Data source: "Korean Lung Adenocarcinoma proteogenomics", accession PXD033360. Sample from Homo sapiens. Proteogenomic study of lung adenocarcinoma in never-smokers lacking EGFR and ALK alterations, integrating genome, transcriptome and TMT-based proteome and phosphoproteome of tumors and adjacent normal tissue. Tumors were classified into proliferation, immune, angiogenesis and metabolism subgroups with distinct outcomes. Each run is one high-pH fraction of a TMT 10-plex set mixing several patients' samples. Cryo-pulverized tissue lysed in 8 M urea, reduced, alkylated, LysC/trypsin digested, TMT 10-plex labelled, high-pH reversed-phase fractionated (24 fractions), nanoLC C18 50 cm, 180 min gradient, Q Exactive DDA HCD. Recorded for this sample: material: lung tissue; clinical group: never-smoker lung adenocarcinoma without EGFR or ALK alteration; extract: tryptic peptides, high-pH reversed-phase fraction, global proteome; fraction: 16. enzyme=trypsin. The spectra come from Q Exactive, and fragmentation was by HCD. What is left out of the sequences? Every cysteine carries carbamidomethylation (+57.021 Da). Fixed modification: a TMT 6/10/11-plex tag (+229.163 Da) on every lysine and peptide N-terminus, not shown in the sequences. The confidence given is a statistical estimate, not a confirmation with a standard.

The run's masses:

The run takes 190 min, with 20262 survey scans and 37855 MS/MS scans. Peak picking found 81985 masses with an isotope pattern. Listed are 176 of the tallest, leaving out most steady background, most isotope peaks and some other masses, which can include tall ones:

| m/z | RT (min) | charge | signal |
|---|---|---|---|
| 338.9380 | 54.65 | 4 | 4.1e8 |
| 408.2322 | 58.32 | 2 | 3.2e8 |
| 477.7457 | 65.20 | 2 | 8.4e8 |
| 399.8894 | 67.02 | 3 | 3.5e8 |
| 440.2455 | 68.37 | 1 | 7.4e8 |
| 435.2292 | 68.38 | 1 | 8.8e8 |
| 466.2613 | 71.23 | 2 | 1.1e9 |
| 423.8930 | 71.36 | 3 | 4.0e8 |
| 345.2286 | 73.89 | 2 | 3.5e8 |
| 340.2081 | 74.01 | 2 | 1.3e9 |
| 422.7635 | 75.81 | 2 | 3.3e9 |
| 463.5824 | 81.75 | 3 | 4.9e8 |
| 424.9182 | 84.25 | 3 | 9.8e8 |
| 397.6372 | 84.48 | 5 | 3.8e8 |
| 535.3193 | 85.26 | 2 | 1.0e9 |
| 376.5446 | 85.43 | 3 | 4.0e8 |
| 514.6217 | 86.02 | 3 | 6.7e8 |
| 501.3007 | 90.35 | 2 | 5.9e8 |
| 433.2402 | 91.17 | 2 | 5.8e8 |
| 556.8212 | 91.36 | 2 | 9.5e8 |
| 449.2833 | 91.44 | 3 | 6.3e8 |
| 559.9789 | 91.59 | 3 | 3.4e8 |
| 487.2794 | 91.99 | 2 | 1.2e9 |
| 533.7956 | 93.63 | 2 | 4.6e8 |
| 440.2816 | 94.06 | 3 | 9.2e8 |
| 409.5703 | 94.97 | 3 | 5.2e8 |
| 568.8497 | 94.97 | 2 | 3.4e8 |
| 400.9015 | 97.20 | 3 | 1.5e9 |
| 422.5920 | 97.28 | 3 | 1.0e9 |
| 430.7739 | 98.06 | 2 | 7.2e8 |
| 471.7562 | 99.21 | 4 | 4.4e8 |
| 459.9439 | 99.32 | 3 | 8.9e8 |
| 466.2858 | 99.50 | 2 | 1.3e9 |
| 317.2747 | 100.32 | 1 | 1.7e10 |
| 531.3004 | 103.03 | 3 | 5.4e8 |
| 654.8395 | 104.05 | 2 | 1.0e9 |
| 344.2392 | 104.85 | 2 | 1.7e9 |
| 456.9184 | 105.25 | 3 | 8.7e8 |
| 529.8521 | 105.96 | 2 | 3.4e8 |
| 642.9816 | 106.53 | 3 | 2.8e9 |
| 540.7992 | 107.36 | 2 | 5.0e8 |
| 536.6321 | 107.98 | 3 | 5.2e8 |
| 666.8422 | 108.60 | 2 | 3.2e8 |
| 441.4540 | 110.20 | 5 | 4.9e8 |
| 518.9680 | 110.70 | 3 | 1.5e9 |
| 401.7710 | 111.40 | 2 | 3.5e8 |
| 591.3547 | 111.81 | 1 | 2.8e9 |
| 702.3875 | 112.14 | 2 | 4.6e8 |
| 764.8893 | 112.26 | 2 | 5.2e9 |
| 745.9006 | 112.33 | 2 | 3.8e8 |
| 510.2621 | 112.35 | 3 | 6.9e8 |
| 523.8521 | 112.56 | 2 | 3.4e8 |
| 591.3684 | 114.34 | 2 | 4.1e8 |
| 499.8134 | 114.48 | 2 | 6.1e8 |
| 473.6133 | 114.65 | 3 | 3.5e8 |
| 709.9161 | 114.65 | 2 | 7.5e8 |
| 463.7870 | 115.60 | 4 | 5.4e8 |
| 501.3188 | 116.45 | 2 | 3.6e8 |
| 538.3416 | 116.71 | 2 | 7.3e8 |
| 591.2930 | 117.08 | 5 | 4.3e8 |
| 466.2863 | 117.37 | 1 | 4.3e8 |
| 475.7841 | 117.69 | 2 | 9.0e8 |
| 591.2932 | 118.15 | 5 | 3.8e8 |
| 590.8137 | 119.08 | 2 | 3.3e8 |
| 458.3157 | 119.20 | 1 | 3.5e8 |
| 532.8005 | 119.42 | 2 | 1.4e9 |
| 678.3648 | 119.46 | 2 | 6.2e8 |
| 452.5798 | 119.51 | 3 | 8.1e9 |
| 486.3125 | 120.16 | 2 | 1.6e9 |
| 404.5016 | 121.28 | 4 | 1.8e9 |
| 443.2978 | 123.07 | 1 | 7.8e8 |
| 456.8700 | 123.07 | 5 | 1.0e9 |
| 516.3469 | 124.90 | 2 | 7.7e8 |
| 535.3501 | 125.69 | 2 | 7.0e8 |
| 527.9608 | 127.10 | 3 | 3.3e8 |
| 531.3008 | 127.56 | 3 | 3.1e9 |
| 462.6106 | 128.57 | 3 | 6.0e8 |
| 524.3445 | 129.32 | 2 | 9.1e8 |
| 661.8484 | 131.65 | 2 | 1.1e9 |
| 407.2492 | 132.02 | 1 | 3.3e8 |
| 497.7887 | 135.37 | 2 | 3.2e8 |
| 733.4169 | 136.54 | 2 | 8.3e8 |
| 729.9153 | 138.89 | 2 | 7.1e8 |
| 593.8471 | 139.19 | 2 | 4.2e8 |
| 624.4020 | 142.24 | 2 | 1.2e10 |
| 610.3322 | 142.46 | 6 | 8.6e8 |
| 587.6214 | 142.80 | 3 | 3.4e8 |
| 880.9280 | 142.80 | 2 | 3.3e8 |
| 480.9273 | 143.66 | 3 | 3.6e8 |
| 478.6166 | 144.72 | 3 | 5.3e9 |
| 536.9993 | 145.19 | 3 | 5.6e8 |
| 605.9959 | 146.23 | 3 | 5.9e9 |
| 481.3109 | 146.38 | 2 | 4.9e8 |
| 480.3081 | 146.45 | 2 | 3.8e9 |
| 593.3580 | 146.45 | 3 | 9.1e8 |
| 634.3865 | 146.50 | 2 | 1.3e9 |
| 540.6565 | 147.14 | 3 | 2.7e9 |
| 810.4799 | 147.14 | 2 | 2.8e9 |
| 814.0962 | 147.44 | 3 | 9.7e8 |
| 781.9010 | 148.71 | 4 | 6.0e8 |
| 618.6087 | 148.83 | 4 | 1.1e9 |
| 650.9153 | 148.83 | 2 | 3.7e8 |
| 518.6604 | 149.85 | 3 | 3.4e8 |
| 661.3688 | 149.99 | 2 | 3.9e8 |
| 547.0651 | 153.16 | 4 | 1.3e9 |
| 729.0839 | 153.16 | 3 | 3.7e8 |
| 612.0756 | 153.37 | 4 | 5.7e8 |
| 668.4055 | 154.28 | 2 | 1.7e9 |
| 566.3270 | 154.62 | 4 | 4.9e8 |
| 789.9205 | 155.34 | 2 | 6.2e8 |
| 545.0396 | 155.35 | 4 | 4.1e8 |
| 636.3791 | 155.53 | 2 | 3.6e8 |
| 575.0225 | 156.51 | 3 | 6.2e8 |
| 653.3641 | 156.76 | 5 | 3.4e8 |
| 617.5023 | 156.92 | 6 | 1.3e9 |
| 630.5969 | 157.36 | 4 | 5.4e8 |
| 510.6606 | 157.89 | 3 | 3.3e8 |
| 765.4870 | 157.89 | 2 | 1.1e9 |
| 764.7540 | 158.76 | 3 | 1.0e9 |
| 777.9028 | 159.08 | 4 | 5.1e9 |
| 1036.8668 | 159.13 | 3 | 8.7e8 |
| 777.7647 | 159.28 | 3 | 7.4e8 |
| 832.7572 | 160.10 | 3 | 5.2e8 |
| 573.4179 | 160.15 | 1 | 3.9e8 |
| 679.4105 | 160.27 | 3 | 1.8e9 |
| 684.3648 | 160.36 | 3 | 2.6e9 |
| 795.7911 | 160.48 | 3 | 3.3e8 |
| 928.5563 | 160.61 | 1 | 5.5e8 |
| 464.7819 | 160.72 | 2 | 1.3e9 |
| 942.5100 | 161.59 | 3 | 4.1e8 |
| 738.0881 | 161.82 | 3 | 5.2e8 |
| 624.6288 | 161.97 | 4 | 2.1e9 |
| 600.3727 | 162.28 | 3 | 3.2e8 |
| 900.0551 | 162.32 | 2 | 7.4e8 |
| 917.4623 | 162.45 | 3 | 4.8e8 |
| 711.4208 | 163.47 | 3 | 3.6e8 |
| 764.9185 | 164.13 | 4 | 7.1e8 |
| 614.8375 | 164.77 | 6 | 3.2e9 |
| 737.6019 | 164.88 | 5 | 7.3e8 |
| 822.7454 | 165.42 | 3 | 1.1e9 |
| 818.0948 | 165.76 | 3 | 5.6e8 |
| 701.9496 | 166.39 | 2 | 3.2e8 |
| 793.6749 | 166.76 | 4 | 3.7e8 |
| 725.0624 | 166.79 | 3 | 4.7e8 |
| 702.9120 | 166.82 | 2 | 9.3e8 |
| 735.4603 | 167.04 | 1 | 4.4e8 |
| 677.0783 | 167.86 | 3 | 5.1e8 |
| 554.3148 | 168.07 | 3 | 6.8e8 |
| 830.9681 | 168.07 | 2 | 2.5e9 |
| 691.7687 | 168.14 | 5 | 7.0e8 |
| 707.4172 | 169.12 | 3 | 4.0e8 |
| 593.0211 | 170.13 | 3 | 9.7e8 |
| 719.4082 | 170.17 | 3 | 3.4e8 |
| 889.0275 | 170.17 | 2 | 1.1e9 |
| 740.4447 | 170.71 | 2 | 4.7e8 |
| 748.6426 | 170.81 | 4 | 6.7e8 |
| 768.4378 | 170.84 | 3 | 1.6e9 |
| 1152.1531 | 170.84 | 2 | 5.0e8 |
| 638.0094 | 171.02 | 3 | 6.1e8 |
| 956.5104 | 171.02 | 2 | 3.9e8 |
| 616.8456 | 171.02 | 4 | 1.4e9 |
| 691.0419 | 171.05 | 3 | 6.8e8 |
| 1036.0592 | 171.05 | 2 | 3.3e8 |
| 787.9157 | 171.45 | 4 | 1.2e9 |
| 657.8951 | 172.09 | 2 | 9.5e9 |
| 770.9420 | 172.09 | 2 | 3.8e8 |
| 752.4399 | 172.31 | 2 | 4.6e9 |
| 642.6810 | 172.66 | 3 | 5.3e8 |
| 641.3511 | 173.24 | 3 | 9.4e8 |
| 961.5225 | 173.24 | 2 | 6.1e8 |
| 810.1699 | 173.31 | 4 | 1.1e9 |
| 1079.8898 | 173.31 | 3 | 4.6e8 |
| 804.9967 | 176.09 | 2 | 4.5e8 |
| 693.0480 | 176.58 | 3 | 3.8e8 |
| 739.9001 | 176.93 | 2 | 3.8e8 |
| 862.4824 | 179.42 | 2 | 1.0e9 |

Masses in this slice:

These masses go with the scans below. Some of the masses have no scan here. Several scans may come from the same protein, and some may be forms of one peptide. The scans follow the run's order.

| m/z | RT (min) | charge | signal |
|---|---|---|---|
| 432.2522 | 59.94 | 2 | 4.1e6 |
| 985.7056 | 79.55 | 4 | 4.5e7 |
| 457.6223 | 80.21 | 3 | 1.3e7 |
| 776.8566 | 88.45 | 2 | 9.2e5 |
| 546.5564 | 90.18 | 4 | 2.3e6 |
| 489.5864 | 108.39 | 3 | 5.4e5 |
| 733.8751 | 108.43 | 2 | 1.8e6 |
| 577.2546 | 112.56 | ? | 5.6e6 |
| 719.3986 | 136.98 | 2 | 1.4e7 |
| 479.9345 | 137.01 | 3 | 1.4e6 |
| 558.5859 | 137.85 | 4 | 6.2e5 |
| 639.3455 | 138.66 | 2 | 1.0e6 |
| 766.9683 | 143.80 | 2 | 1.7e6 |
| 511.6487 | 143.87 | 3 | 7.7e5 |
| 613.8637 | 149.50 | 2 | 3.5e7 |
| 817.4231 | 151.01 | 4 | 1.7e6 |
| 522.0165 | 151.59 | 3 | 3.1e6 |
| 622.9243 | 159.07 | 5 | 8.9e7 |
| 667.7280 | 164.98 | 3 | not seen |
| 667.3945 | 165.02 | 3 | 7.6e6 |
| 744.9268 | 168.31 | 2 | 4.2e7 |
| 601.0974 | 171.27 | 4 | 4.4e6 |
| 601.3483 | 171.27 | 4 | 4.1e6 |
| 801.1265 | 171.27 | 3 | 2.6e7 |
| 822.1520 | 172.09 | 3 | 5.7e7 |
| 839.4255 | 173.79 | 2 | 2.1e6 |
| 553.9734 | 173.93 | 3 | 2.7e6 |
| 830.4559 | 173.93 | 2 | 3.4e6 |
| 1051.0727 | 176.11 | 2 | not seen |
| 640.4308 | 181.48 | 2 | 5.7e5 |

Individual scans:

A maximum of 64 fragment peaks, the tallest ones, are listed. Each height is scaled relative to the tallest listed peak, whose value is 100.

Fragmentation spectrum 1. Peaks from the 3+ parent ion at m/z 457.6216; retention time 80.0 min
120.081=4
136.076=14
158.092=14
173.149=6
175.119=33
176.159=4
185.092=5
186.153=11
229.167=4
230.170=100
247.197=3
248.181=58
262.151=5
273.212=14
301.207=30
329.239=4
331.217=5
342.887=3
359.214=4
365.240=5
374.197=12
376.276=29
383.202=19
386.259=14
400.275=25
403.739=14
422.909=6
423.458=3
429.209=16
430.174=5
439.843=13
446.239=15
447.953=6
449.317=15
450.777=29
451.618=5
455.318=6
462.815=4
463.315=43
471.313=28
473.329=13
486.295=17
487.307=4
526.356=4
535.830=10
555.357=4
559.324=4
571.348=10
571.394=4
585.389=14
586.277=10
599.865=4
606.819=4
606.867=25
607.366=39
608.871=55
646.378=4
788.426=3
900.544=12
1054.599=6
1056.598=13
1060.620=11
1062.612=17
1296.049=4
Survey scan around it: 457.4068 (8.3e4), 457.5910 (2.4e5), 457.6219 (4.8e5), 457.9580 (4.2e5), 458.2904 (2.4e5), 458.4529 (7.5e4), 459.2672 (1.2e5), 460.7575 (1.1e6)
Sequence: AVAPKPSSR, probability 0.99
Source protein: NADH dehydrogenase [ubiquinone] iron-sulfur protein 7, mitochondrial (NDUFS7, O75251)
Interpreted peaks: y1 = 175.12; y2 = 262.15; y4 = 446.24; y6 = 900.54; y6 2+ = 450.78; y7 2+ = 486.30; y8 2+ = 535.83; b1 = 301.21; b2 = 400.28; b3 = 471.31; b5 2+ = 463.32; b7 2+ = 555.36; y1-NH3 = 158.09; y4-NH3 = 429.21; a1 = 273.21; precursor-H2O 3+ = 451.62; int APK = 526.36; whole tag = 230.17

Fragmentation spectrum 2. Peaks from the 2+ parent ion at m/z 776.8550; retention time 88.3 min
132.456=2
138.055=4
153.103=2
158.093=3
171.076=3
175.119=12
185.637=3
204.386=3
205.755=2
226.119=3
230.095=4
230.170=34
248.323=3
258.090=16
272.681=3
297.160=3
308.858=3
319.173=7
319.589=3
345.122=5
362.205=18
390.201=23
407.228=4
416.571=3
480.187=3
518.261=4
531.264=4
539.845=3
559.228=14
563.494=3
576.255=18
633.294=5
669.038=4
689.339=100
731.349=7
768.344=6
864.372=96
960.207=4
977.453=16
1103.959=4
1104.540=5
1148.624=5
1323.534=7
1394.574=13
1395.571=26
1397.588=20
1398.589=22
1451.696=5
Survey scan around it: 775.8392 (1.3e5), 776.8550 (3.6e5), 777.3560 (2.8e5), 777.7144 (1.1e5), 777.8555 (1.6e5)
Sequence: CQGSSDLPCSGR, probability 0.99
Source protein: Integrin beta-like protein 1 (ITGBL1, O95965)
Interpreted peaks: y1 = 175.12; y3 = 319.17; y5 = 576.26; y6 = 689.34; b1 = 390.20; b2 = 518.26; b6 = 864.37; b7 = 977.45; y1-NH3 = 158.09; y5-NH3 = 559.23; a1 = 362.21; precursor-NH3 2+ = 768.34; int PC-CO = 230.10; int PC = 258.09; int PCS = 345.12; whole tag = 230.17

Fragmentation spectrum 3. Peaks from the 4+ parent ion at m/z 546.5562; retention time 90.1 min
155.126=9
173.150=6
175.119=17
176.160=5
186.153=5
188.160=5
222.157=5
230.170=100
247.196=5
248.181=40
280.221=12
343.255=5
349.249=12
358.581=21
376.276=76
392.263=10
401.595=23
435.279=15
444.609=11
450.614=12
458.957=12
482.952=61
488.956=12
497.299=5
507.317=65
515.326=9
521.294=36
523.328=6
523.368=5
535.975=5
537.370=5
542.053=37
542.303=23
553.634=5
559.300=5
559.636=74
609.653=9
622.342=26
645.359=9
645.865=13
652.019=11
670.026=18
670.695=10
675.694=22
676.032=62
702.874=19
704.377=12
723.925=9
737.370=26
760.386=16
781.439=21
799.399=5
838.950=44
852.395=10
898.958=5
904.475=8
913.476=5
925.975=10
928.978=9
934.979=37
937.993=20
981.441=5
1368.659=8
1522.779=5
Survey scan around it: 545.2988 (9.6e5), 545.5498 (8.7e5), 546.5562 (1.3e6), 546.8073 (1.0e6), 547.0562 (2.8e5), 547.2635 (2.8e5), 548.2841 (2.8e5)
Sequence: KKEEEDDDMK, probability 0.99
Source protein: Charged multivesicular body protein 4b (CHMP4B, Q9H444)
Interpreted peaks: y1 = 376.28; y2 = 507.32; y3 = 622.34; y4 = 737.37; y5 = 852.40; y6 = 981.44; b3 2+ = 537.37; b3 3+ = 358.58; b4 3+ = 401.60; b5 3+ = 444.61; b6 2+ = 723.93; b6 3+ = 482.95; b7 2+ = 781.44; b7 3+ = 521.29; b8 2+ = 838.95; b8 3+ = 559.64; b9 2+ = 904.48; precursor-H2O 4+ = 542.05; precursor-NH3 4+ = 542.30; whole tag = 230.17

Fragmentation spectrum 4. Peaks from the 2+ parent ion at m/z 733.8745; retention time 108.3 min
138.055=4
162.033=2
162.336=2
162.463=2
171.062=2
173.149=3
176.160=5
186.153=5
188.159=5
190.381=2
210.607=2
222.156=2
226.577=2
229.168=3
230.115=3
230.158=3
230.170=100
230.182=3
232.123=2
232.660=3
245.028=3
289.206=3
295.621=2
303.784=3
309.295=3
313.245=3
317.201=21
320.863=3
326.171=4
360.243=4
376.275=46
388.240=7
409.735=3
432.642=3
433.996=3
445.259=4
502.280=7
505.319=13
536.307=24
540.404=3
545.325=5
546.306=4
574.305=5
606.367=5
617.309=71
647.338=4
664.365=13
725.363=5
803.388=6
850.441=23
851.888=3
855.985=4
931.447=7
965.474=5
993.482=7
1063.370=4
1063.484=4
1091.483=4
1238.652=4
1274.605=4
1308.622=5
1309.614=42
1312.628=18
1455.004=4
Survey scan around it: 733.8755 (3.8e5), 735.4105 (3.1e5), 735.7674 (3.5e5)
Sequence: SANDWQCK, probability 0.99
Source protein: Zinc finger Ran-binding domain-containing protein 2 (ZRANB2, O95218)
Interpreted peaks: y1 = 376.28; y2 = 536.31; y3 = 664.37; y4 = 850.44; y5 = 965.47; b1 = 317.20; b2 = 388.24; b3 = 502.28; b4 = 617.31; b5 = 803.39; b6 = 931.45; b7 = 1091.48; y3-NH3 = 647.34; a1 = 289.21; a2 = 360.24; a7 = 1063.48; precursor-NH3 2+ = 725.36; whole tag = 230.17

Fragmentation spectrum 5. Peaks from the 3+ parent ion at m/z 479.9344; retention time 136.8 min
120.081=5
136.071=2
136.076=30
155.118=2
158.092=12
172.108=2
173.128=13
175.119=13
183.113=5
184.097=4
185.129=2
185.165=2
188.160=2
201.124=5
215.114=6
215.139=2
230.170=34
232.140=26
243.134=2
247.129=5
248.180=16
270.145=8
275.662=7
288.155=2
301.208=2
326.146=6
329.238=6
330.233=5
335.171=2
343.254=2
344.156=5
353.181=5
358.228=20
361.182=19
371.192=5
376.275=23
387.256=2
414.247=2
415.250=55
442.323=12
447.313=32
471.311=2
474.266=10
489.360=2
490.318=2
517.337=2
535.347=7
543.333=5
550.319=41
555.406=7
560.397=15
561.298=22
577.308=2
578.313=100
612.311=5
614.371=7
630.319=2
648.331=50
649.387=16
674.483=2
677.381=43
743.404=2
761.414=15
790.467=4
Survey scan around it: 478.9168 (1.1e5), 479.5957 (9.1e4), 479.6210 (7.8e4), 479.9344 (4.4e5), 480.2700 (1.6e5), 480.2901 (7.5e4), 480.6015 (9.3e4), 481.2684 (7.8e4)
Sequence: QGYVLSSIEGR, probability 0.99
Source protein: Mitotic checkpoint protein BUB3 (BUB3, O43684)
Interpreted peaks: y1 = 175.12; y2 = 232.14; y3 = 361.18; y4 = 474.27; y5 = 561.30; y6 = 648.33; y7 = 761.41; b1 = 358.23; b2 = 415.25; b3 = 578.31; b4 = 677.38; b5 = 790.47; y1-NH3 = 158.09; y2-NH3 = 215.11; y3-NH3 = 344.16; y6-H2O = 630.32; y7-H2O = 743.40; a1 = 330.23; a2 = 387.26; a3 = 550.32; a4 = 649.39; int LS-CO = 173.13; int LS-H2O = 183.11; int LS = 201.12; int IE-CO = 215.14; int IE = 243.13; int LSS-H2O = 270.15; int LSS = 288.16; Imm-Y = 136.08; whole tag = 230.17

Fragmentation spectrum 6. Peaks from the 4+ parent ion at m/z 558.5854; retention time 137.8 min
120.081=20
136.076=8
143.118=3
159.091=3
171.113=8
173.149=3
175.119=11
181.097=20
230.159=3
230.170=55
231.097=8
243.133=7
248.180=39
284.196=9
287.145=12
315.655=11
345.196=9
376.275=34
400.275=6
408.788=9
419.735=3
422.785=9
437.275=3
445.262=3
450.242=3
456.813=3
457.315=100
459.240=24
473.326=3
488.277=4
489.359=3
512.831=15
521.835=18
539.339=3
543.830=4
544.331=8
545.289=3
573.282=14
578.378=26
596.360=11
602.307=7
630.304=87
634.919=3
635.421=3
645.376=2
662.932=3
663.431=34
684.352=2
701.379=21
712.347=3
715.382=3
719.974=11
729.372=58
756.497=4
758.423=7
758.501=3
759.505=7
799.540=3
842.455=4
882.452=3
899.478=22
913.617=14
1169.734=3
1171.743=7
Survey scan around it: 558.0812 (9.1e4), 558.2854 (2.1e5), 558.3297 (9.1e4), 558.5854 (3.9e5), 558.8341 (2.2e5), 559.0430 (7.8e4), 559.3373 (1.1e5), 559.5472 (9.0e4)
Sequence: DNNGVIGLLEPM[+15.9949]KK, probability 0.90
Source protein: Regulator of chromosome condensation (RCC1, P18754)
Interpreted peaks: y1 = 376.28; b1 = 345.20; b2 = 459.24; b3 = 573.28; b4 = 630.30; b5 = 729.37; b6 = 842.46; b7 = 899.48; y4-CH4SO = 913.62; b5-NH3 = 712.35; b7-NH3 = 882.45; a3 = 545.29; a4 = 602.31; a5 = 701.38; int IGL = 284.20; whole tag = 230.17

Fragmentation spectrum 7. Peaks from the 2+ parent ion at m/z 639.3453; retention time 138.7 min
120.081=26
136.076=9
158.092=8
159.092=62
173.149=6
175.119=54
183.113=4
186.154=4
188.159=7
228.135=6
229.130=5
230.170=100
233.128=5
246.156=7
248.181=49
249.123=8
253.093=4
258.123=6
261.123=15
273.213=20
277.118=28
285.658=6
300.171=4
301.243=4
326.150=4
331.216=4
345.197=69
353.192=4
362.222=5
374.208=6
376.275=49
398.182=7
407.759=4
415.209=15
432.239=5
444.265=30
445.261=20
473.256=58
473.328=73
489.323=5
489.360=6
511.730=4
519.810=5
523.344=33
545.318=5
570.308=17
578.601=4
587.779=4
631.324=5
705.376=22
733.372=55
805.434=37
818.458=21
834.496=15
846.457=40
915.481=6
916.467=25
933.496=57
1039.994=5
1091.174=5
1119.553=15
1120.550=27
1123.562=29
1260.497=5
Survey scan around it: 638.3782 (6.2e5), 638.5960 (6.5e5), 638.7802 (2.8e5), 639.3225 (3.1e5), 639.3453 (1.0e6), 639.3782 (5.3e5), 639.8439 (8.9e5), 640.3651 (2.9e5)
Sequence: DQPYLWAR, probability 0.99
Source protein: RNA ligase 1 (RLIG1, Q8N999)
Interpreted peaks: y1 = 175.12; y2 = 246.16; y3 = 432.24; y4 = 545.32; y6 = 805.43; y7 = 933.50; b1 = 345.20; b2 = 473.26; b3 = 570.31; b4 = 733.37; b5 = 846.46; y1-NH3 = 158.09; y2-NH3 = 229.13; y3-NH3 = 415.21; y7-NH3 = 916.47; a2 = 445.26; a4 = 705.38; a5 = 818.46; int PY-CO = 233.13; int WA = 258.12; int PY = 261.12; int LW = 300.17; int PYL = 374.21; int PYLWA = 631.32; Imm-Y = 136.08; Imm-W = 159.09; whole tag = 230.17

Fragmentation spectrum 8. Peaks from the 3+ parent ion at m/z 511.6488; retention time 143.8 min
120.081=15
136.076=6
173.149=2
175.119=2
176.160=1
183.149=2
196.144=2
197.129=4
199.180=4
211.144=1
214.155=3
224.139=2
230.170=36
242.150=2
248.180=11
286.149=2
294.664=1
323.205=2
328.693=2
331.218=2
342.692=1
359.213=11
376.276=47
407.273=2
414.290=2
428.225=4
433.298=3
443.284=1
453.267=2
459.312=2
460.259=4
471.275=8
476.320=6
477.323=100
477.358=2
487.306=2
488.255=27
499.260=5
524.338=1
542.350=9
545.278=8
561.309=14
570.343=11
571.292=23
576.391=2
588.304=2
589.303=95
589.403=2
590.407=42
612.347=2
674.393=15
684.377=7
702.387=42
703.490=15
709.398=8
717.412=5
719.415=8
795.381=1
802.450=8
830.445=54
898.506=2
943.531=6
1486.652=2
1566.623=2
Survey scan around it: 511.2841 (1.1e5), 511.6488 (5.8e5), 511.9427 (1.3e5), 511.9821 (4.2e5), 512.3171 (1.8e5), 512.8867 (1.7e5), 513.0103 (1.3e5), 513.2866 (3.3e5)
Sequence: EETIQIITK, probability 0.99
Source protein: Ubiquitin carboxyl-terminal hydrolase 25 (USP25, Q9UHP3)
Interpreted peaks: y1 = 376.28; y2 = 477.32; y3 = 590.41; y4 = 703.49; b1 = 359.21; b2 = 488.26; b3 = 589.30; b4 = 702.39; b5 = 830.45; b6 = 943.53; y2-H2O = 459.31; y5-H2O 2+ = 407.27; b3-H2O = 571.29; b4-H2O = 684.38; a1 = 331.22; a2 = 460.26; a3 = 561.31; a4 = 674.39; a5 = 802.45; int IQ-CO = 214.16; int IQ = 242.15; whole tag = 230.17

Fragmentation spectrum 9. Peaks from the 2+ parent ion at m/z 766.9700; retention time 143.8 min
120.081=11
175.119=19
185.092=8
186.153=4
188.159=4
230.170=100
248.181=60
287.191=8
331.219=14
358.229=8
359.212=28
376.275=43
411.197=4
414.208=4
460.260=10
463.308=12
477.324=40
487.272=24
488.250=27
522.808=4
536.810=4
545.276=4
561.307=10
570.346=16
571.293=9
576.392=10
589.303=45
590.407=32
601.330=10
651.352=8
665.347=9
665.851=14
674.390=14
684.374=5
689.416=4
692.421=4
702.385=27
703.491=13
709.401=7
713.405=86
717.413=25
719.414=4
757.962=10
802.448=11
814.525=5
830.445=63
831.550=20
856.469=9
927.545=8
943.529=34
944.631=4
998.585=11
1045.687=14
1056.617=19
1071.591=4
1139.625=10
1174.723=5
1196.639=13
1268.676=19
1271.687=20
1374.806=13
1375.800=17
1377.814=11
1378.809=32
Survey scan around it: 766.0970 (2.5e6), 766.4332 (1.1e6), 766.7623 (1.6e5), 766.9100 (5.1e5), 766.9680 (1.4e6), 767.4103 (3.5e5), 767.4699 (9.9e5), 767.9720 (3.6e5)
The same neutral mass as scan 8, in a different charge state and at about the same time. The peaks in common include scan 8's b3, b4, b5, b6, y1, y2, y3 and y4.
Sequence: EETIQIITK, probability 0.99
Source protein: Ubiquitin carboxyl-terminal hydrolase 25 (USP25, Q9UHP3)
Interpreted peaks: y1 = 376.28; y2 = 477.32; y3 = 590.41; y4 = 703.49; y5 = 831.55; y6 = 944.63; y7 = 1045.69; y8 = 1174.72; b1 = 359.21; b3 = 589.30; b4 = 702.39; b5 = 830.45; b6 = 943.53; b7 = 1056.62; y5-NH3 = 814.53; b3-H2O = 571.29; b4-H2O = 684.37; a1 = 331.22; a2 = 460.26; a3 = 561.31; a4 = 674.39; a5 = 802.45; precursor-H2O 2+ = 757.96; whole tag = 230.17

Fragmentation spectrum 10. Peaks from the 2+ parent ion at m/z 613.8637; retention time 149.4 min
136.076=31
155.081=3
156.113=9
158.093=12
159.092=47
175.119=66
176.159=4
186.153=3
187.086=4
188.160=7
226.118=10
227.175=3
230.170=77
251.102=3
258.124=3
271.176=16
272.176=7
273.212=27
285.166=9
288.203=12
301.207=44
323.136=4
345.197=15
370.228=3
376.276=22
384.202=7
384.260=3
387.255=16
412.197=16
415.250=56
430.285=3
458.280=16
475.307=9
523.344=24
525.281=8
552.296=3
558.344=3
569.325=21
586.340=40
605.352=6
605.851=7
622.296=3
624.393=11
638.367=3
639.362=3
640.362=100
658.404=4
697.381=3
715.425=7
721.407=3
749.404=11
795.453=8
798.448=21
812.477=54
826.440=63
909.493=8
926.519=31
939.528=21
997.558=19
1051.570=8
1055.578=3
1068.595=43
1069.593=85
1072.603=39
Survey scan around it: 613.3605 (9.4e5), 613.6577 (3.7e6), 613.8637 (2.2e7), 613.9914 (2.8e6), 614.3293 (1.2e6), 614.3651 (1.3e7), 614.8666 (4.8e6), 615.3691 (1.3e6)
Sequence: ANPGAWILR, probability 0.99
Source protein: UDP-glucose:glycoprotein glucosyltransferase 1 (UGGT1, Q9NYU2) (or a close relative)
Interpreted peaks: y1 = 175.12; y2 = 288.20; y5 = 658.40; y6 = 715.43; y7 = 812.48; y8 = 926.52; b1 = 301.21; b2 = 415.25; b4 = 569.33; b5 = 640.36; b6 = 826.44; b7 = 939.53; y1-NH3 = 158.09; y2-NH3 = 271.18; y3-NH3 = 384.26; y7-NH3 = 795.45; y8-NH3 = 909.49; b4-NH3 = 552.30; a1 = 273.21; a2 = 387.26; a6 = 798.45; precursor-NH3 2+ = 605.35; int PG = 155.08; int PGA = 226.12; int IL = 227.18; int AW = 258.12; int PGAW = 412.20; int PGAWI = 525.28; int PGAWIL = 638.37; Imm-W = 159.09; whole tag = 230.17; precursor-NH3 2+ iso1 = 605.85

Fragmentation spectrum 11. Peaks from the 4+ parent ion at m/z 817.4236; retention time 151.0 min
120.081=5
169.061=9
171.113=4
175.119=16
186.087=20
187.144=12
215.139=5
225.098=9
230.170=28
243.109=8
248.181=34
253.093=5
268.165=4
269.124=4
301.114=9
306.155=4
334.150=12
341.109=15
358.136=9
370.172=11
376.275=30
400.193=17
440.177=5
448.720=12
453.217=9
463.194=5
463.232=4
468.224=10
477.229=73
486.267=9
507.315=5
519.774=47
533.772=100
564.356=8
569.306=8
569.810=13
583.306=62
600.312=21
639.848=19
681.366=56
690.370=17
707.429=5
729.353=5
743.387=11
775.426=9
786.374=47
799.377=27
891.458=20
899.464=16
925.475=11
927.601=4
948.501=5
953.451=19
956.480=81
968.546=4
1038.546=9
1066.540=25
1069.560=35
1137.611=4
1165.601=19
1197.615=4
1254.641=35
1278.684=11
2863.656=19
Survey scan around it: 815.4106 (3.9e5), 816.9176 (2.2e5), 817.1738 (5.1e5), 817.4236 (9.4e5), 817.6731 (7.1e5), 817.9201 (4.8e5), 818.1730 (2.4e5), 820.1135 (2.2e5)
Sequence: S[+27.9949]HSTEPGLVLTLGQGDVGQLGLGENVM[+15.9949]ER, probability 0.15; else SHS[+27.9949]TEPGLVLTLGQGDVGQLGLGENVM[+15.9949]ER, probability 0.15; else SHST[+27.9949]EPGLVLTLGQGDVGQLGLGENVM[+15.9949]ER, probability 0.10
Source protein: Regulator of chromosome condensation (RCC1, P18754), if the peptide is right
Interpreted peaks (best match): y1 = 175.12; b5 = 799.38; b5 2+ = 400.19; b6 2+ = 448.72; b7 = 953.45; b7 2+ = 477.23; b8 = 1066.54; b8 2+ = 533.77; b9 = 1165.60; b9 2+ = 583.31; b10 = 1278.68; b10 2+ = 639.85; b11 2+ = 690.37; b13 2+ = 775.43; b16 2+ = 925.48; y4-CH4SO = 486.27; y5-CH4SO = 600.31; y6-CH4SO = 729.35; y8-CH4SO = 899.46; y9-CH4SO = 956.48; y10-CH4SO = 1069.56; y11-CH4SO = 1197.62; y12-CH4SO = 1254.64; y15-H2O 2+ = 786.37; b7-H2O 2+ = 468.22; b11-H2O 2+ = 681.37; a8 = 1038.55; a9 = 1137.61; int GL = 171.11; int GQ = 186.09; int LT-CO = 187.14; int LT = 215.14; int HS = 225.10; int GQG = 243.11; int PGL = 268.17; int QGD = 301.11; int GQGD = 358.14; whole tag = 230.17

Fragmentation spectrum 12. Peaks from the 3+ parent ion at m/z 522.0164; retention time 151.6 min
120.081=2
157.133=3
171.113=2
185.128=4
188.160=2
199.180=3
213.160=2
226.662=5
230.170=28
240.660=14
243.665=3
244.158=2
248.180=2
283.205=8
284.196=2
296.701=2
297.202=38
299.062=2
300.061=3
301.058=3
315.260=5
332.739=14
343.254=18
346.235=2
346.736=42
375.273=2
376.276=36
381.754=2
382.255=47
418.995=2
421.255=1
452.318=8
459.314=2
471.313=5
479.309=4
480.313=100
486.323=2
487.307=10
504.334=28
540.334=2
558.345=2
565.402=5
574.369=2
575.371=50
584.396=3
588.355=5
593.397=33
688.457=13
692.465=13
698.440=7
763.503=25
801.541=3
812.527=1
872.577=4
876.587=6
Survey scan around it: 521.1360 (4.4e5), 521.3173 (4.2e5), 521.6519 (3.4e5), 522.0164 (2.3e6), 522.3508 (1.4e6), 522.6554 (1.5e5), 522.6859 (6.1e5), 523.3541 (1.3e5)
Sequence: LHIVALIAQK, probability 0.99
Source protein: Cytoskeleton-associated protein 5 (CKAP5, Q14008)
Interpreted peaks: y1 = 376.28; y2 = 504.33; y3 = 575.37; y4 = 688.46; y5 = 801.54; y6 = 872.58; y7 2+ = 486.32; b1 = 343.25; b2 = 480.31; b2 2+ = 240.66; b3 = 593.40; b3 2+ = 297.20; b4 = 692.47; b4 2+ = 346.74; b5 = 763.50; b5 2+ = 382.26; b6 = 876.59; y2-NH3 = 487.31; y2-NH3 2+ = 244.16; y3-NH3 = 558.35; a1 = 315.26; a2 = 452.32; a3 = 565.40; int AL-CO = 157.13; int VA = 171.11; int AL = 185.13; int IV = 213.16; int IVA = 284.20; int HIVA = 421.26; whole tag = 230.17

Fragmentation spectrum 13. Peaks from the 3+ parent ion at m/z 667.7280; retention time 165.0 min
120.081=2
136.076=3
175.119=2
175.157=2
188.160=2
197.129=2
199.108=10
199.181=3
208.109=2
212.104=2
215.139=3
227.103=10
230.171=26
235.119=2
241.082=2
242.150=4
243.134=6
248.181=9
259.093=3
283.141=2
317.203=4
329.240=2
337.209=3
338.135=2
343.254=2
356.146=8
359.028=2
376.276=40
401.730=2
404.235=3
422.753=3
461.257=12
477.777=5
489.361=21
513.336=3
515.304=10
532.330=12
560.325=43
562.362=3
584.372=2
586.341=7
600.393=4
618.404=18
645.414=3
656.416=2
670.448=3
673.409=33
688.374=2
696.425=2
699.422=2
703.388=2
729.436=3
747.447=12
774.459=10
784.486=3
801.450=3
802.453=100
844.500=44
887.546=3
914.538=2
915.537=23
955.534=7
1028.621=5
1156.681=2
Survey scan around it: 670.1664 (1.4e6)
Sequence: SSGVLEILQPEEIK as its M+1 isotope, probability 0.99
Source protein: Ephexin-1 (NGEF, Q8N5V2)
Interpreted peaks: y1 = 376.28; y2 = 489.36; y3 = 618.40; y4 = 747.45; y5 = 844.50; y5 2+ = 422.75; b1 = 317.20; b2 = 404.24; b3 = 461.26; b4 = 560.33; b5 = 673.41; b6 = 802.45; b7 = 915.54; b8 = 1028.62; b9 = 1156.68; y3-H2O = 600.39; y4-H2O = 729.44; y6-NH3 = 955.53; y6-H2O 2+ = 477.78; a4 = 532.33; a5 = 645.41; a6 = 774.46; a7 = 887.55; int PE-CO = 199.11; int LE-CO = 215.14; int PE = 227.10; int EE-H2O = 241.08; int LQ = 242.15; int LE = 243.13; int EE = 259.09; int PEE-H2O = 338.14; int PEE = 356.15; whole tag = 230.17

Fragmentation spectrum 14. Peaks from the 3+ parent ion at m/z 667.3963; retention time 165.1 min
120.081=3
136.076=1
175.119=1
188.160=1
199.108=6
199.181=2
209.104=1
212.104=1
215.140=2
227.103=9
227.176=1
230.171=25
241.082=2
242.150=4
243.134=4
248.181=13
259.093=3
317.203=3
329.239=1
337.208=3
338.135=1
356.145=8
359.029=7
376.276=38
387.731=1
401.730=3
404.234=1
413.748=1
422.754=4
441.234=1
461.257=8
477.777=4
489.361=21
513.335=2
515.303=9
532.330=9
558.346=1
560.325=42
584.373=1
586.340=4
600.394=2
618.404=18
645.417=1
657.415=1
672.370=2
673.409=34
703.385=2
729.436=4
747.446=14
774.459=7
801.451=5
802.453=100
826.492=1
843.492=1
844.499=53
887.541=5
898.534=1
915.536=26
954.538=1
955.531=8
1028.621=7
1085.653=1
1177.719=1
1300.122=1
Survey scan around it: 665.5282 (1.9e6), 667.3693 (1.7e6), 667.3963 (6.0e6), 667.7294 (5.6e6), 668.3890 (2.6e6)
Sequence: SSGVLEILQPEEIK, probability 0.99
Source protein: Ephexin-1 (NGEF, Q8N5V2)
Interpreted peaks: y1 = 376.28; y2 = 489.36; y3 = 618.40; y4 = 747.45; y5 = 844.50; y5 2+ = 422.75; b1 = 317.20; b2 = 404.23; b3 = 461.26; b4 = 560.33; b5 = 673.41; b6 = 802.45; b7 = 915.54; b8 = 1028.62; y3-H2O = 600.39; y4-H2O = 729.44; y5-H2O = 826.49; y5-H2O 2+ = 413.75; y6-NH3 = 955.53; y6-H2O 2+ = 477.78; a4 = 532.33; a5 = 645.42; a6 = 774.46; a7 = 887.54; int PE-CO = 199.11; int IL-CO = 199.18; int LE-CO = 215.14; int PE = 227.10; int IL = 227.18; int EE-H2O = 241.08; int LQ = 242.15; int LE = 243.13; int EE = 259.09; int PEE-H2O = 338.14; int PEE = 356.15; whole tag = 230.17

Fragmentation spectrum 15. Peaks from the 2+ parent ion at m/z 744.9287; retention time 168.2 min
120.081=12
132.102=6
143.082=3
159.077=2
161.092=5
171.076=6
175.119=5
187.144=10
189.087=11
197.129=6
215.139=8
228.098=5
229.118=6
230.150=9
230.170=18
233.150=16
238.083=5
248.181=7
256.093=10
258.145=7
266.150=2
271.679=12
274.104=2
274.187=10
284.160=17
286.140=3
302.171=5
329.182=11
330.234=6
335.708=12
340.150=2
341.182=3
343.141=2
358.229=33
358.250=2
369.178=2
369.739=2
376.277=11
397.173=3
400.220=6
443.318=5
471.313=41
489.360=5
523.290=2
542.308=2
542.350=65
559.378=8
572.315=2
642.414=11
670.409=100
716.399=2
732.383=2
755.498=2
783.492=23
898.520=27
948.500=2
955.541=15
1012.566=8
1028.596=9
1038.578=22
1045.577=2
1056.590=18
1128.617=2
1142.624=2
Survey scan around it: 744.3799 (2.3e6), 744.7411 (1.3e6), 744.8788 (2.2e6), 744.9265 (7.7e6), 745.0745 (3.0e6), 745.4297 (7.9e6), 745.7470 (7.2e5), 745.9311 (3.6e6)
Sequence: QLAQIDGTLSTI, probability 0.99
Source protein: Charged multivesicular body protein 4b (CHMP4B, Q9H444) (or a close relative)
Interpreted peaks: y1 = 132.10; y2 = 233.15; b1 = 358.23; b2 = 471.31; b3 = 542.35; b4 = 670.41; b5 = 783.49; b6 = 898.52; b7 = 955.54; b8 = 1056.59; y2-H2O = 215.14; y3-H2O = 302.17; b8-H2O = 1038.58; a1 = 330.23; a2 = 443.32; a4 = 642.41; a5 = 755.50; a8 = 1028.60; int GT = 159.08; int ST-CO = 161.09; int ST-H2O = 171.08; int ST = 189.09; int ID = 229.12; int DGT-H2O = 256.09; int DGT = 274.10; int IDG = 286.14; whole tag = 230.17

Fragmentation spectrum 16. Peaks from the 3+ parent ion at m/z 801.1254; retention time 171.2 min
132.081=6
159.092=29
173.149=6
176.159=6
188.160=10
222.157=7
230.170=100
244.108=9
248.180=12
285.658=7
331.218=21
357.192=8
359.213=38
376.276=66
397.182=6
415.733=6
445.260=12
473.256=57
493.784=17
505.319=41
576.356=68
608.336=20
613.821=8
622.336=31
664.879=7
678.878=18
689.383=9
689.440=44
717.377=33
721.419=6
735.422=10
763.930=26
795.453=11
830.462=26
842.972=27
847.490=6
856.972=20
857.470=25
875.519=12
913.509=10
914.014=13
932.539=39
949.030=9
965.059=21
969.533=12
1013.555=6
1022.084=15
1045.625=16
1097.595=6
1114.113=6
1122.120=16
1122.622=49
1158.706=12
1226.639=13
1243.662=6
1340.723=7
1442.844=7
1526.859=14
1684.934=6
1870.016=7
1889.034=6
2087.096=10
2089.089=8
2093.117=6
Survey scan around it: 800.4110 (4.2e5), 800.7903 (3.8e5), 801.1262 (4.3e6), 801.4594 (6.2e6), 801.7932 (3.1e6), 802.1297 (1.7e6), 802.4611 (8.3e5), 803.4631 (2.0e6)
Sequence: ENPFLRQELLGWLAEK, probability 0.99
Source protein: Cytoskeleton-associated protein 5 (CKAP5, Q14008)
Interpreted peaks: y1 = 376.28; y2 = 505.32; y3 = 576.36; y4 = 689.44; y5 = 875.52; y6 = 932.54; y7 = 1045.63; y8 = 1158.71; y14 2+ = 965.06; y15 2+ = 1022.08; b1 = 359.21; b2 = 473.26; b4 = 717.38; b5 = 830.46; b6 2+ = 493.78; b8 = 1243.66; b8 2+ = 622.34; b9 2+ = 678.88; b10 2+ = 735.42; b11 = 1526.86; b11 2+ = 763.93; b12 2+ = 856.97; b13 2+ = 913.51; b14 2+ = 949.03; b15 2+ = 1013.56; b6-NH3 = 969.53; b7-NH3 = 1097.60; b8-NH3 = 1226.64; b8-NH3 2+ = 613.82; a1 = 331.22; a2 = 445.26; a4 = 689.38; precursor-NH3 3+ = 795.45; int GW = 244.11; int LGW = 357.19; Imm-W = 159.09; whole tag = 230.17; b12 2+ iso1 = 857.47; b13 2+ iso1 = 914.01

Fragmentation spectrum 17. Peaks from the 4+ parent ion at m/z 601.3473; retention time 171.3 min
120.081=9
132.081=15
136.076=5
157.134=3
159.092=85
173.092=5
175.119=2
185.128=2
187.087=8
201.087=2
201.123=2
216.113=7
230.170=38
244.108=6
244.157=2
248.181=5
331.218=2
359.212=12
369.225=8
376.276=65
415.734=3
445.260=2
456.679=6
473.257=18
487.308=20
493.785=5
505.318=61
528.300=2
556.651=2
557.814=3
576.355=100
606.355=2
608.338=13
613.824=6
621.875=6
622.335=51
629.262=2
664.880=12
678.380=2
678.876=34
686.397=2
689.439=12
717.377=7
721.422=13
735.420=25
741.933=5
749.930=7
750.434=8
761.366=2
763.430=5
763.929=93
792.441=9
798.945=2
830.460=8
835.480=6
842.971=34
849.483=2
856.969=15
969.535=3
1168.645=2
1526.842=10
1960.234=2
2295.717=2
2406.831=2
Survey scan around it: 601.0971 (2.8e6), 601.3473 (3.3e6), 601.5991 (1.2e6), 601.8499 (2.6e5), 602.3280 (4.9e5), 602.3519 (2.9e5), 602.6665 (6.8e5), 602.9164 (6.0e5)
Sequence: ENPFLRQELLGWLAEK as its M+1 isotope, probability 0.99
Source protein: Cytoskeleton-associated protein 5 (CKAP5, Q14008)
Interpreted peaks: y1 = 376.28; y2 = 505.32; y3 = 576.36; y4 = 689.44; b1 = 359.21; b2 = 473.26; b4 = 717.38; b5 = 830.46; b6 2+ = 493.79; b7 2+ = 557.81; b8 2+ = 622.34; b9 2+ = 678.88; b10 2+ = 735.42; b11 = 1526.84; b11 2+ = 763.93; b12 2+ = 856.97; y2-H2O = 487.31; y2-H2O 2+ = 244.16; b6-NH3 = 969.54; b8-NH3 2+ = 613.82; a1 = 331.22; a2 = 445.26; int LA-CO = 157.13; int AE-CO = 173.09; int LA = 185.13; int AE = 201.09; int GW-CO = 216.11; int GW = 244.11; Imm-F = 120.08; Imm-W = 159.09; whole tag = 230.17

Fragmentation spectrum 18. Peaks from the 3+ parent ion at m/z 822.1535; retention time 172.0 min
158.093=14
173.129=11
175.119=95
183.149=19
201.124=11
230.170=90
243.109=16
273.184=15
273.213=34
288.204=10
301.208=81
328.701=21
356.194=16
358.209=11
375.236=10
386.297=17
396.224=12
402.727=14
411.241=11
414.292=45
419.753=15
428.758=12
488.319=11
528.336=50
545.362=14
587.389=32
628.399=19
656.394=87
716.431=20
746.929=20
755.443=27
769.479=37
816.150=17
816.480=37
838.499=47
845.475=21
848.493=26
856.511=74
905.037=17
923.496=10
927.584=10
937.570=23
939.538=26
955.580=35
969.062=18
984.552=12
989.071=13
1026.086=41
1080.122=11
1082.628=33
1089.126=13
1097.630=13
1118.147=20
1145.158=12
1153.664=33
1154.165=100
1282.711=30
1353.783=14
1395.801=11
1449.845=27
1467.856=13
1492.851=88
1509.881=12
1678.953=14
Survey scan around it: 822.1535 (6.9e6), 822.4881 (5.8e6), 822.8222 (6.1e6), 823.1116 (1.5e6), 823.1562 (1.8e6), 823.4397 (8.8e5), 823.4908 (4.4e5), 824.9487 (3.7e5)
Sequence: ALNQLSVPLGQLREEVLSLR, probability 0.99
Source protein: Conserved oligomeric Golgi complex subunit 2 (COG2, Q14746)
Interpreted peaks: y1 = 175.12; y2 = 288.20; y3 = 375.24; y4 = 488.32; y5 = 587.39; y6 = 716.43; y7 = 845.48; y13 = 1509.88; y13 2+ = 755.44; y15 2+ = 848.49; y16 2+ = 905.04; y17 2+ = 969.06; y18 2+ = 1026.09; y19 2+ = 1082.63; b1 = 301.21; b2 = 414.29; b3 = 528.34; b4 = 656.39; b5 = 769.48; b6 = 856.51; b7 = 955.58; b15 2+ = 939.54; b16 2+ = 989.07; b18 2+ = 1089.13; y1-NH3 = 158.09; y3-NH3 = 358.21; y8-NH3 = 984.55; y9-NH3 = 1097.63; y11-NH3 = 1282.71; y12-NH3 = 1395.80; y13-NH3 = 1492.85; y13-NH3 2+ = 746.93; y15-NH3 = 1678.95; b6-H2O = 838.50; b7-H2O = 937.57; b18-H2O 2+ = 1080.12; a1 = 273.21; a2 = 386.30; a4 = 628.40; a7 = 927.58; precursor-H2O 3+ = 816.15; precursor-NH3 3+ = 816.48; int LS-CO = 173.13; int LS = 201.12; int NQ = 243.11; int LNQ = 356.19; int PLGQ = 396.22; whole tag = 230.17

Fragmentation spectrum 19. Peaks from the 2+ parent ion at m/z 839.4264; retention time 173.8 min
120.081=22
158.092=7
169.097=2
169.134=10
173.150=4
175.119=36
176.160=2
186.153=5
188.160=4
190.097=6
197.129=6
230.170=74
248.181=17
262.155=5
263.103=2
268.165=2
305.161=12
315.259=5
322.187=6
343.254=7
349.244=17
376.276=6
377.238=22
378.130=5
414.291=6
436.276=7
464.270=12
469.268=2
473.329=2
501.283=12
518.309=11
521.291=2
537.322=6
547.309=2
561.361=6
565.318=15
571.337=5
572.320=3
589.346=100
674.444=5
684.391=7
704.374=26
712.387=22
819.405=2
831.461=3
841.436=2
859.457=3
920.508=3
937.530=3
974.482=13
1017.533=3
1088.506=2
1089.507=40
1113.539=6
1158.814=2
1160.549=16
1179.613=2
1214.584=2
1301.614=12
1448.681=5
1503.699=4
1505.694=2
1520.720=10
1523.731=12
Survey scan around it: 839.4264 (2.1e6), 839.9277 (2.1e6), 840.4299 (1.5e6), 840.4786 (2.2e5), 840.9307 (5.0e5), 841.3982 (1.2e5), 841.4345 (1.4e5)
Sequence: FSTFFDDAPVFR, probability 0.99
Source protein: Pre-mRNA-splicing factor ATP-dependent RNA helicase DHX16 (DHX16, O60231)
Interpreted peaks: y1 = 175.12; y2 = 322.19; y4 = 518.31; y5 = 589.35; y6 = 704.37; y7 = 819.41; y9 = 1113.54; y10 = 1214.58; y11 = 1301.61; b1 = 377.24; b2 = 464.27; b3 = 565.32; b4 = 712.39; b5 = 859.46; b6 = 974.48; b7 = 1089.51; b8 = 1160.55; y1-NH3 = 158.09; y2-NH3 = 305.16; y4-NH3 = 501.28; y5-NH3 = 572.32; b3-H2O = 547.31; a1 = 349.24; a2 = 436.28; a3 = 537.32; a4 = 684.39; a5 = 831.46; int AP = 169.10; int PV-CO = 169.13; int PV = 197.13; int FD = 263.10; int APV = 268.17; int FDD = 378.13; Imm-F = 120.08; whole tag = 230.17

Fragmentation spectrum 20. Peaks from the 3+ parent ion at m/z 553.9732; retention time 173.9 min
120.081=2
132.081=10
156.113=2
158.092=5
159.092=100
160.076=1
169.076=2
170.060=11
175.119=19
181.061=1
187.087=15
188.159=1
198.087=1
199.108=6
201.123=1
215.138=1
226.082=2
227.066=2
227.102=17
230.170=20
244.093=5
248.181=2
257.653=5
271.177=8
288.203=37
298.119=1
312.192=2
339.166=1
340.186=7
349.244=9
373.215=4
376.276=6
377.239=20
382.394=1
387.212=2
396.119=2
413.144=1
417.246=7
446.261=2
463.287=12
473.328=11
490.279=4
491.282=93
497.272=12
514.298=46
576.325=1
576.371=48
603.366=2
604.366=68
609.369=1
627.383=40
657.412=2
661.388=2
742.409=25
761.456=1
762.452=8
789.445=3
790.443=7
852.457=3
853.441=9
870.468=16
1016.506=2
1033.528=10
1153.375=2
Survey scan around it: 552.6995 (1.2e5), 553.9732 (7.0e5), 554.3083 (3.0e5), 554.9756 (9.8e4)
Sequence: FNLWQDLPEIR, probability 0.99
Source protein: Ephexin-1 (NGEF, Q8N5V2)
Interpreted peaks: y1 = 175.12; y2 = 288.20; y3 = 417.25; y4 = 514.30; y4 2+ = 257.65; y5 = 627.38; y6 = 742.41; y7 = 870.47; b1 = 377.24; b2 = 491.28; b3 = 604.37; b4 = 790.44; b6 = 1033.53; y1-NH3 = 158.09; y2-NH3 = 271.18; y4-NH3 = 497.27; y5-H2O = 609.37; y7-H2O = 852.46; y7-NH3 = 853.44; b6-NH3 = 1016.51; a1 = 349.24; a2 = 463.29; a3 = 576.37; a4 = 762.45; int PE-CO = 199.11; int PE = 227.10; int QD = 244.09; int LPE = 340.19; Imm-F = 120.08; Imm-W = 159.09; whole tag = 230.17

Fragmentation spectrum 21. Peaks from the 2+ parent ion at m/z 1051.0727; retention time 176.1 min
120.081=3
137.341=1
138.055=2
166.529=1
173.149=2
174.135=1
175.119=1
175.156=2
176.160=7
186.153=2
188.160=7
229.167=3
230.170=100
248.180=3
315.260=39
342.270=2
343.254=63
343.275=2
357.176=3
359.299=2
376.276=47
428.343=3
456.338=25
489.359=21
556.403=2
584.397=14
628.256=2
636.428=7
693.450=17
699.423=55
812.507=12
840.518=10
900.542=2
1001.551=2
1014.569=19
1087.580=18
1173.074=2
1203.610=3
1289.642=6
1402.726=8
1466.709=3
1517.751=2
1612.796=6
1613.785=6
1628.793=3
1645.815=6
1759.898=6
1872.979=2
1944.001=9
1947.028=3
Sequence: IIQDLSDSCFGFLK, probability 0.99
Source protein: Conserved oligomeric Golgi complex subunit 2 (COG2, Q14746)
Interpreted peaks: y1 = 376.28; y2 = 489.36; y3 = 636.43; y4 = 693.45; y5 = 840.52; y7 = 1087.58; y9 = 1289.64; y10 = 1402.73; y11 = 1517.75; y12 = 1645.82; b1 = 343.25; b2 = 456.34; b3 = 584.40; b4 = 699.42; b5 = 812.51; b7 = 1014.57; b12 = 1612.80; y12-NH3 = 1628.79; a1 = 315.26; a2 = 428.34; a3 = 556.40; int IQD = 357.18; Imm-F = 120.08; whole tag = 230.17

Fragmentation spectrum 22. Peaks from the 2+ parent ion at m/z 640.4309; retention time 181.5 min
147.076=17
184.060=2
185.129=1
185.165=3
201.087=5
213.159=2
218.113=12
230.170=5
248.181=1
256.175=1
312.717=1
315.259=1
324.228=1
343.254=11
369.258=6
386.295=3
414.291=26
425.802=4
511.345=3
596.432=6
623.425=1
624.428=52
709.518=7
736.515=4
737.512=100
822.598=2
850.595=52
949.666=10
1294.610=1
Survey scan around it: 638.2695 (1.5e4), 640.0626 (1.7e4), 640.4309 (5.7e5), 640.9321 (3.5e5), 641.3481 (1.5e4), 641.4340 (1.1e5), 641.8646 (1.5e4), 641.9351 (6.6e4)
Sequence: LAPLLLVLAQ, probability 0.99
Source protein: UDP-glucose:glycoprotein glucosyltransferase 1 (UGGT1, Q9NYU2)
Interpreted peaks: y1 = 147.08; y2 = 218.11; b1 = 343.25; b2 = 414.29; b3 = 511.35; b4 = 624.43; b5 = 737.51; b6 = 850.60; b7 = 949.67; y2-NH3 = 201.09; a1 = 315.26; a2 = 386.30; a4 = 596.43; a5 = 709.52; a6 = 822.60; int LA = 185.13; int LV-CO = 185.17; int LV = 213.16; int PLL = 324.23; whole tag = 230.17

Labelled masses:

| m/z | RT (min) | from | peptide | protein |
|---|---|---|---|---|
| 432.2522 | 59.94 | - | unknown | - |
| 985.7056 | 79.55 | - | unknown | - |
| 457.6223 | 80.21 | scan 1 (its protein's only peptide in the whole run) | AVAPKPSSR | NDUFS7 (rests on one peptide) |
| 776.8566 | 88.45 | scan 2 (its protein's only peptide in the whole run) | CQGSSDLPCSGR | ITGBL1 (rests on one peptide) |
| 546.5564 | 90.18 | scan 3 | KKEEEDDDMK | CHMP4B |
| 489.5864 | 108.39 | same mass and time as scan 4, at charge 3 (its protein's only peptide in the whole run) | SANDWQCK | ZRANB2 (rests on one peptide) |
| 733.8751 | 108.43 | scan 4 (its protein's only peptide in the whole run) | SANDWQCK | ZRANB2 (rests on one peptide) |
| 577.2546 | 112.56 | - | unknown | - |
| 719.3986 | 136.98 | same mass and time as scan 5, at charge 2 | QGYVLSSIEGR | BUB3 |
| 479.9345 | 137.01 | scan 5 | QGYVLSSIEGR | BUB3 |
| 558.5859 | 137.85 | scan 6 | DNNGVIGLLEPM[+15.9949]KK | RCC1 |
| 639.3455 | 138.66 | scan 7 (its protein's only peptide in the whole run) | DQPYLWAR | RLIG1 (rests on one peptide) |
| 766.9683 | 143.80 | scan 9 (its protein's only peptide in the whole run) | EETIQIITK | USP25 (rests on one peptide) |
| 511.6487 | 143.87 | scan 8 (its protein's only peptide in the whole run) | EETIQIITK | USP25 (rests on one peptide) |
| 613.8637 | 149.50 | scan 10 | ANPGAWILR | UGGT1 (or a close relative) |
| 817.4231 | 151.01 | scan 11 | S[+27.9949]HSTEPGLVLTLGQGDVGQLGLGENVM[+15.9949]ER (only a guess) | RCC1, if the peptide is right |
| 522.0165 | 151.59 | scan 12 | LHIVALIAQK | CKAP5 |
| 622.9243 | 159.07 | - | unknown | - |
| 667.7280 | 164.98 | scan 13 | SSGVLEILQPEEIK as its M+1 isotope | NGEF |
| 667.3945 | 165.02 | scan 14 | SSGVLEILQPEEIK | NGEF |
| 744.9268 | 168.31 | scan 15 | QLAQIDGTLSTI | CHMP4B (or a close relative) |
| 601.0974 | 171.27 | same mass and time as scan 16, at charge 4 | ENPFLRQELLGWLAEK | CKAP5 |
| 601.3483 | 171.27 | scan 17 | ENPFLRQELLGWLAEK as its M+1 isotope | CKAP5 |
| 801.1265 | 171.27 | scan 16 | ENPFLRQELLGWLAEK | CKAP5 |
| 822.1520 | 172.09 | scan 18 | ALNQLSVPLGQLREEVLSLR | COG2 |
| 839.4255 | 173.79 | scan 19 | FSTFFDDAPVFR | DHX16 |
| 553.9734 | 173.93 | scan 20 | FNLWQDLPEIR | NGEF |
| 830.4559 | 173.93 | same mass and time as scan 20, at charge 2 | FNLWQDLPEIR | NGEF |
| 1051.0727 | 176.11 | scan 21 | IIQDLSDSCFGFLK | COG2 |
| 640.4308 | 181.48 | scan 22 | LAPLLLVLAQ | UGGT1 |

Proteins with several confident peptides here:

- Scans 3 and 15: 2 peptides of Charged multivesicular body protein 4b (CHMP4B, Q9H444). These scans cover residues 78-89 and 206-215 of its 224 residues. 1 of the peptides could also come from a close relative.
- Scans 10 and 22: 2 peptides of UDP-glucose:glycoprotein glucosyltransferase 1 (UGGT1, Q9NYU2). These scans cover residues 1003-1012 and 1158-1166 of its 1555 residues. 1 of the peptides could also come from a close relative.
- Scans 12, 16 and 17: 2 peptides of Cytoskeleton-associated protein 5 (CKAP5, Q14008). These scans cover residues 662-671 and 990-1005 of its 2032 residues.
- Scans 13, 14 and 20: 2 peptides of Ephexin-1 (NGEF, Q8N5V2). These scans cover residues 249-273 of its 710 residues.
- Scans 18 and 21: 2 peptides of Conserved oligomeric Golgi complex subunit 2 (COG2, Q14746). These scans cover residues 84-103 and 571-584 of its 738 residues.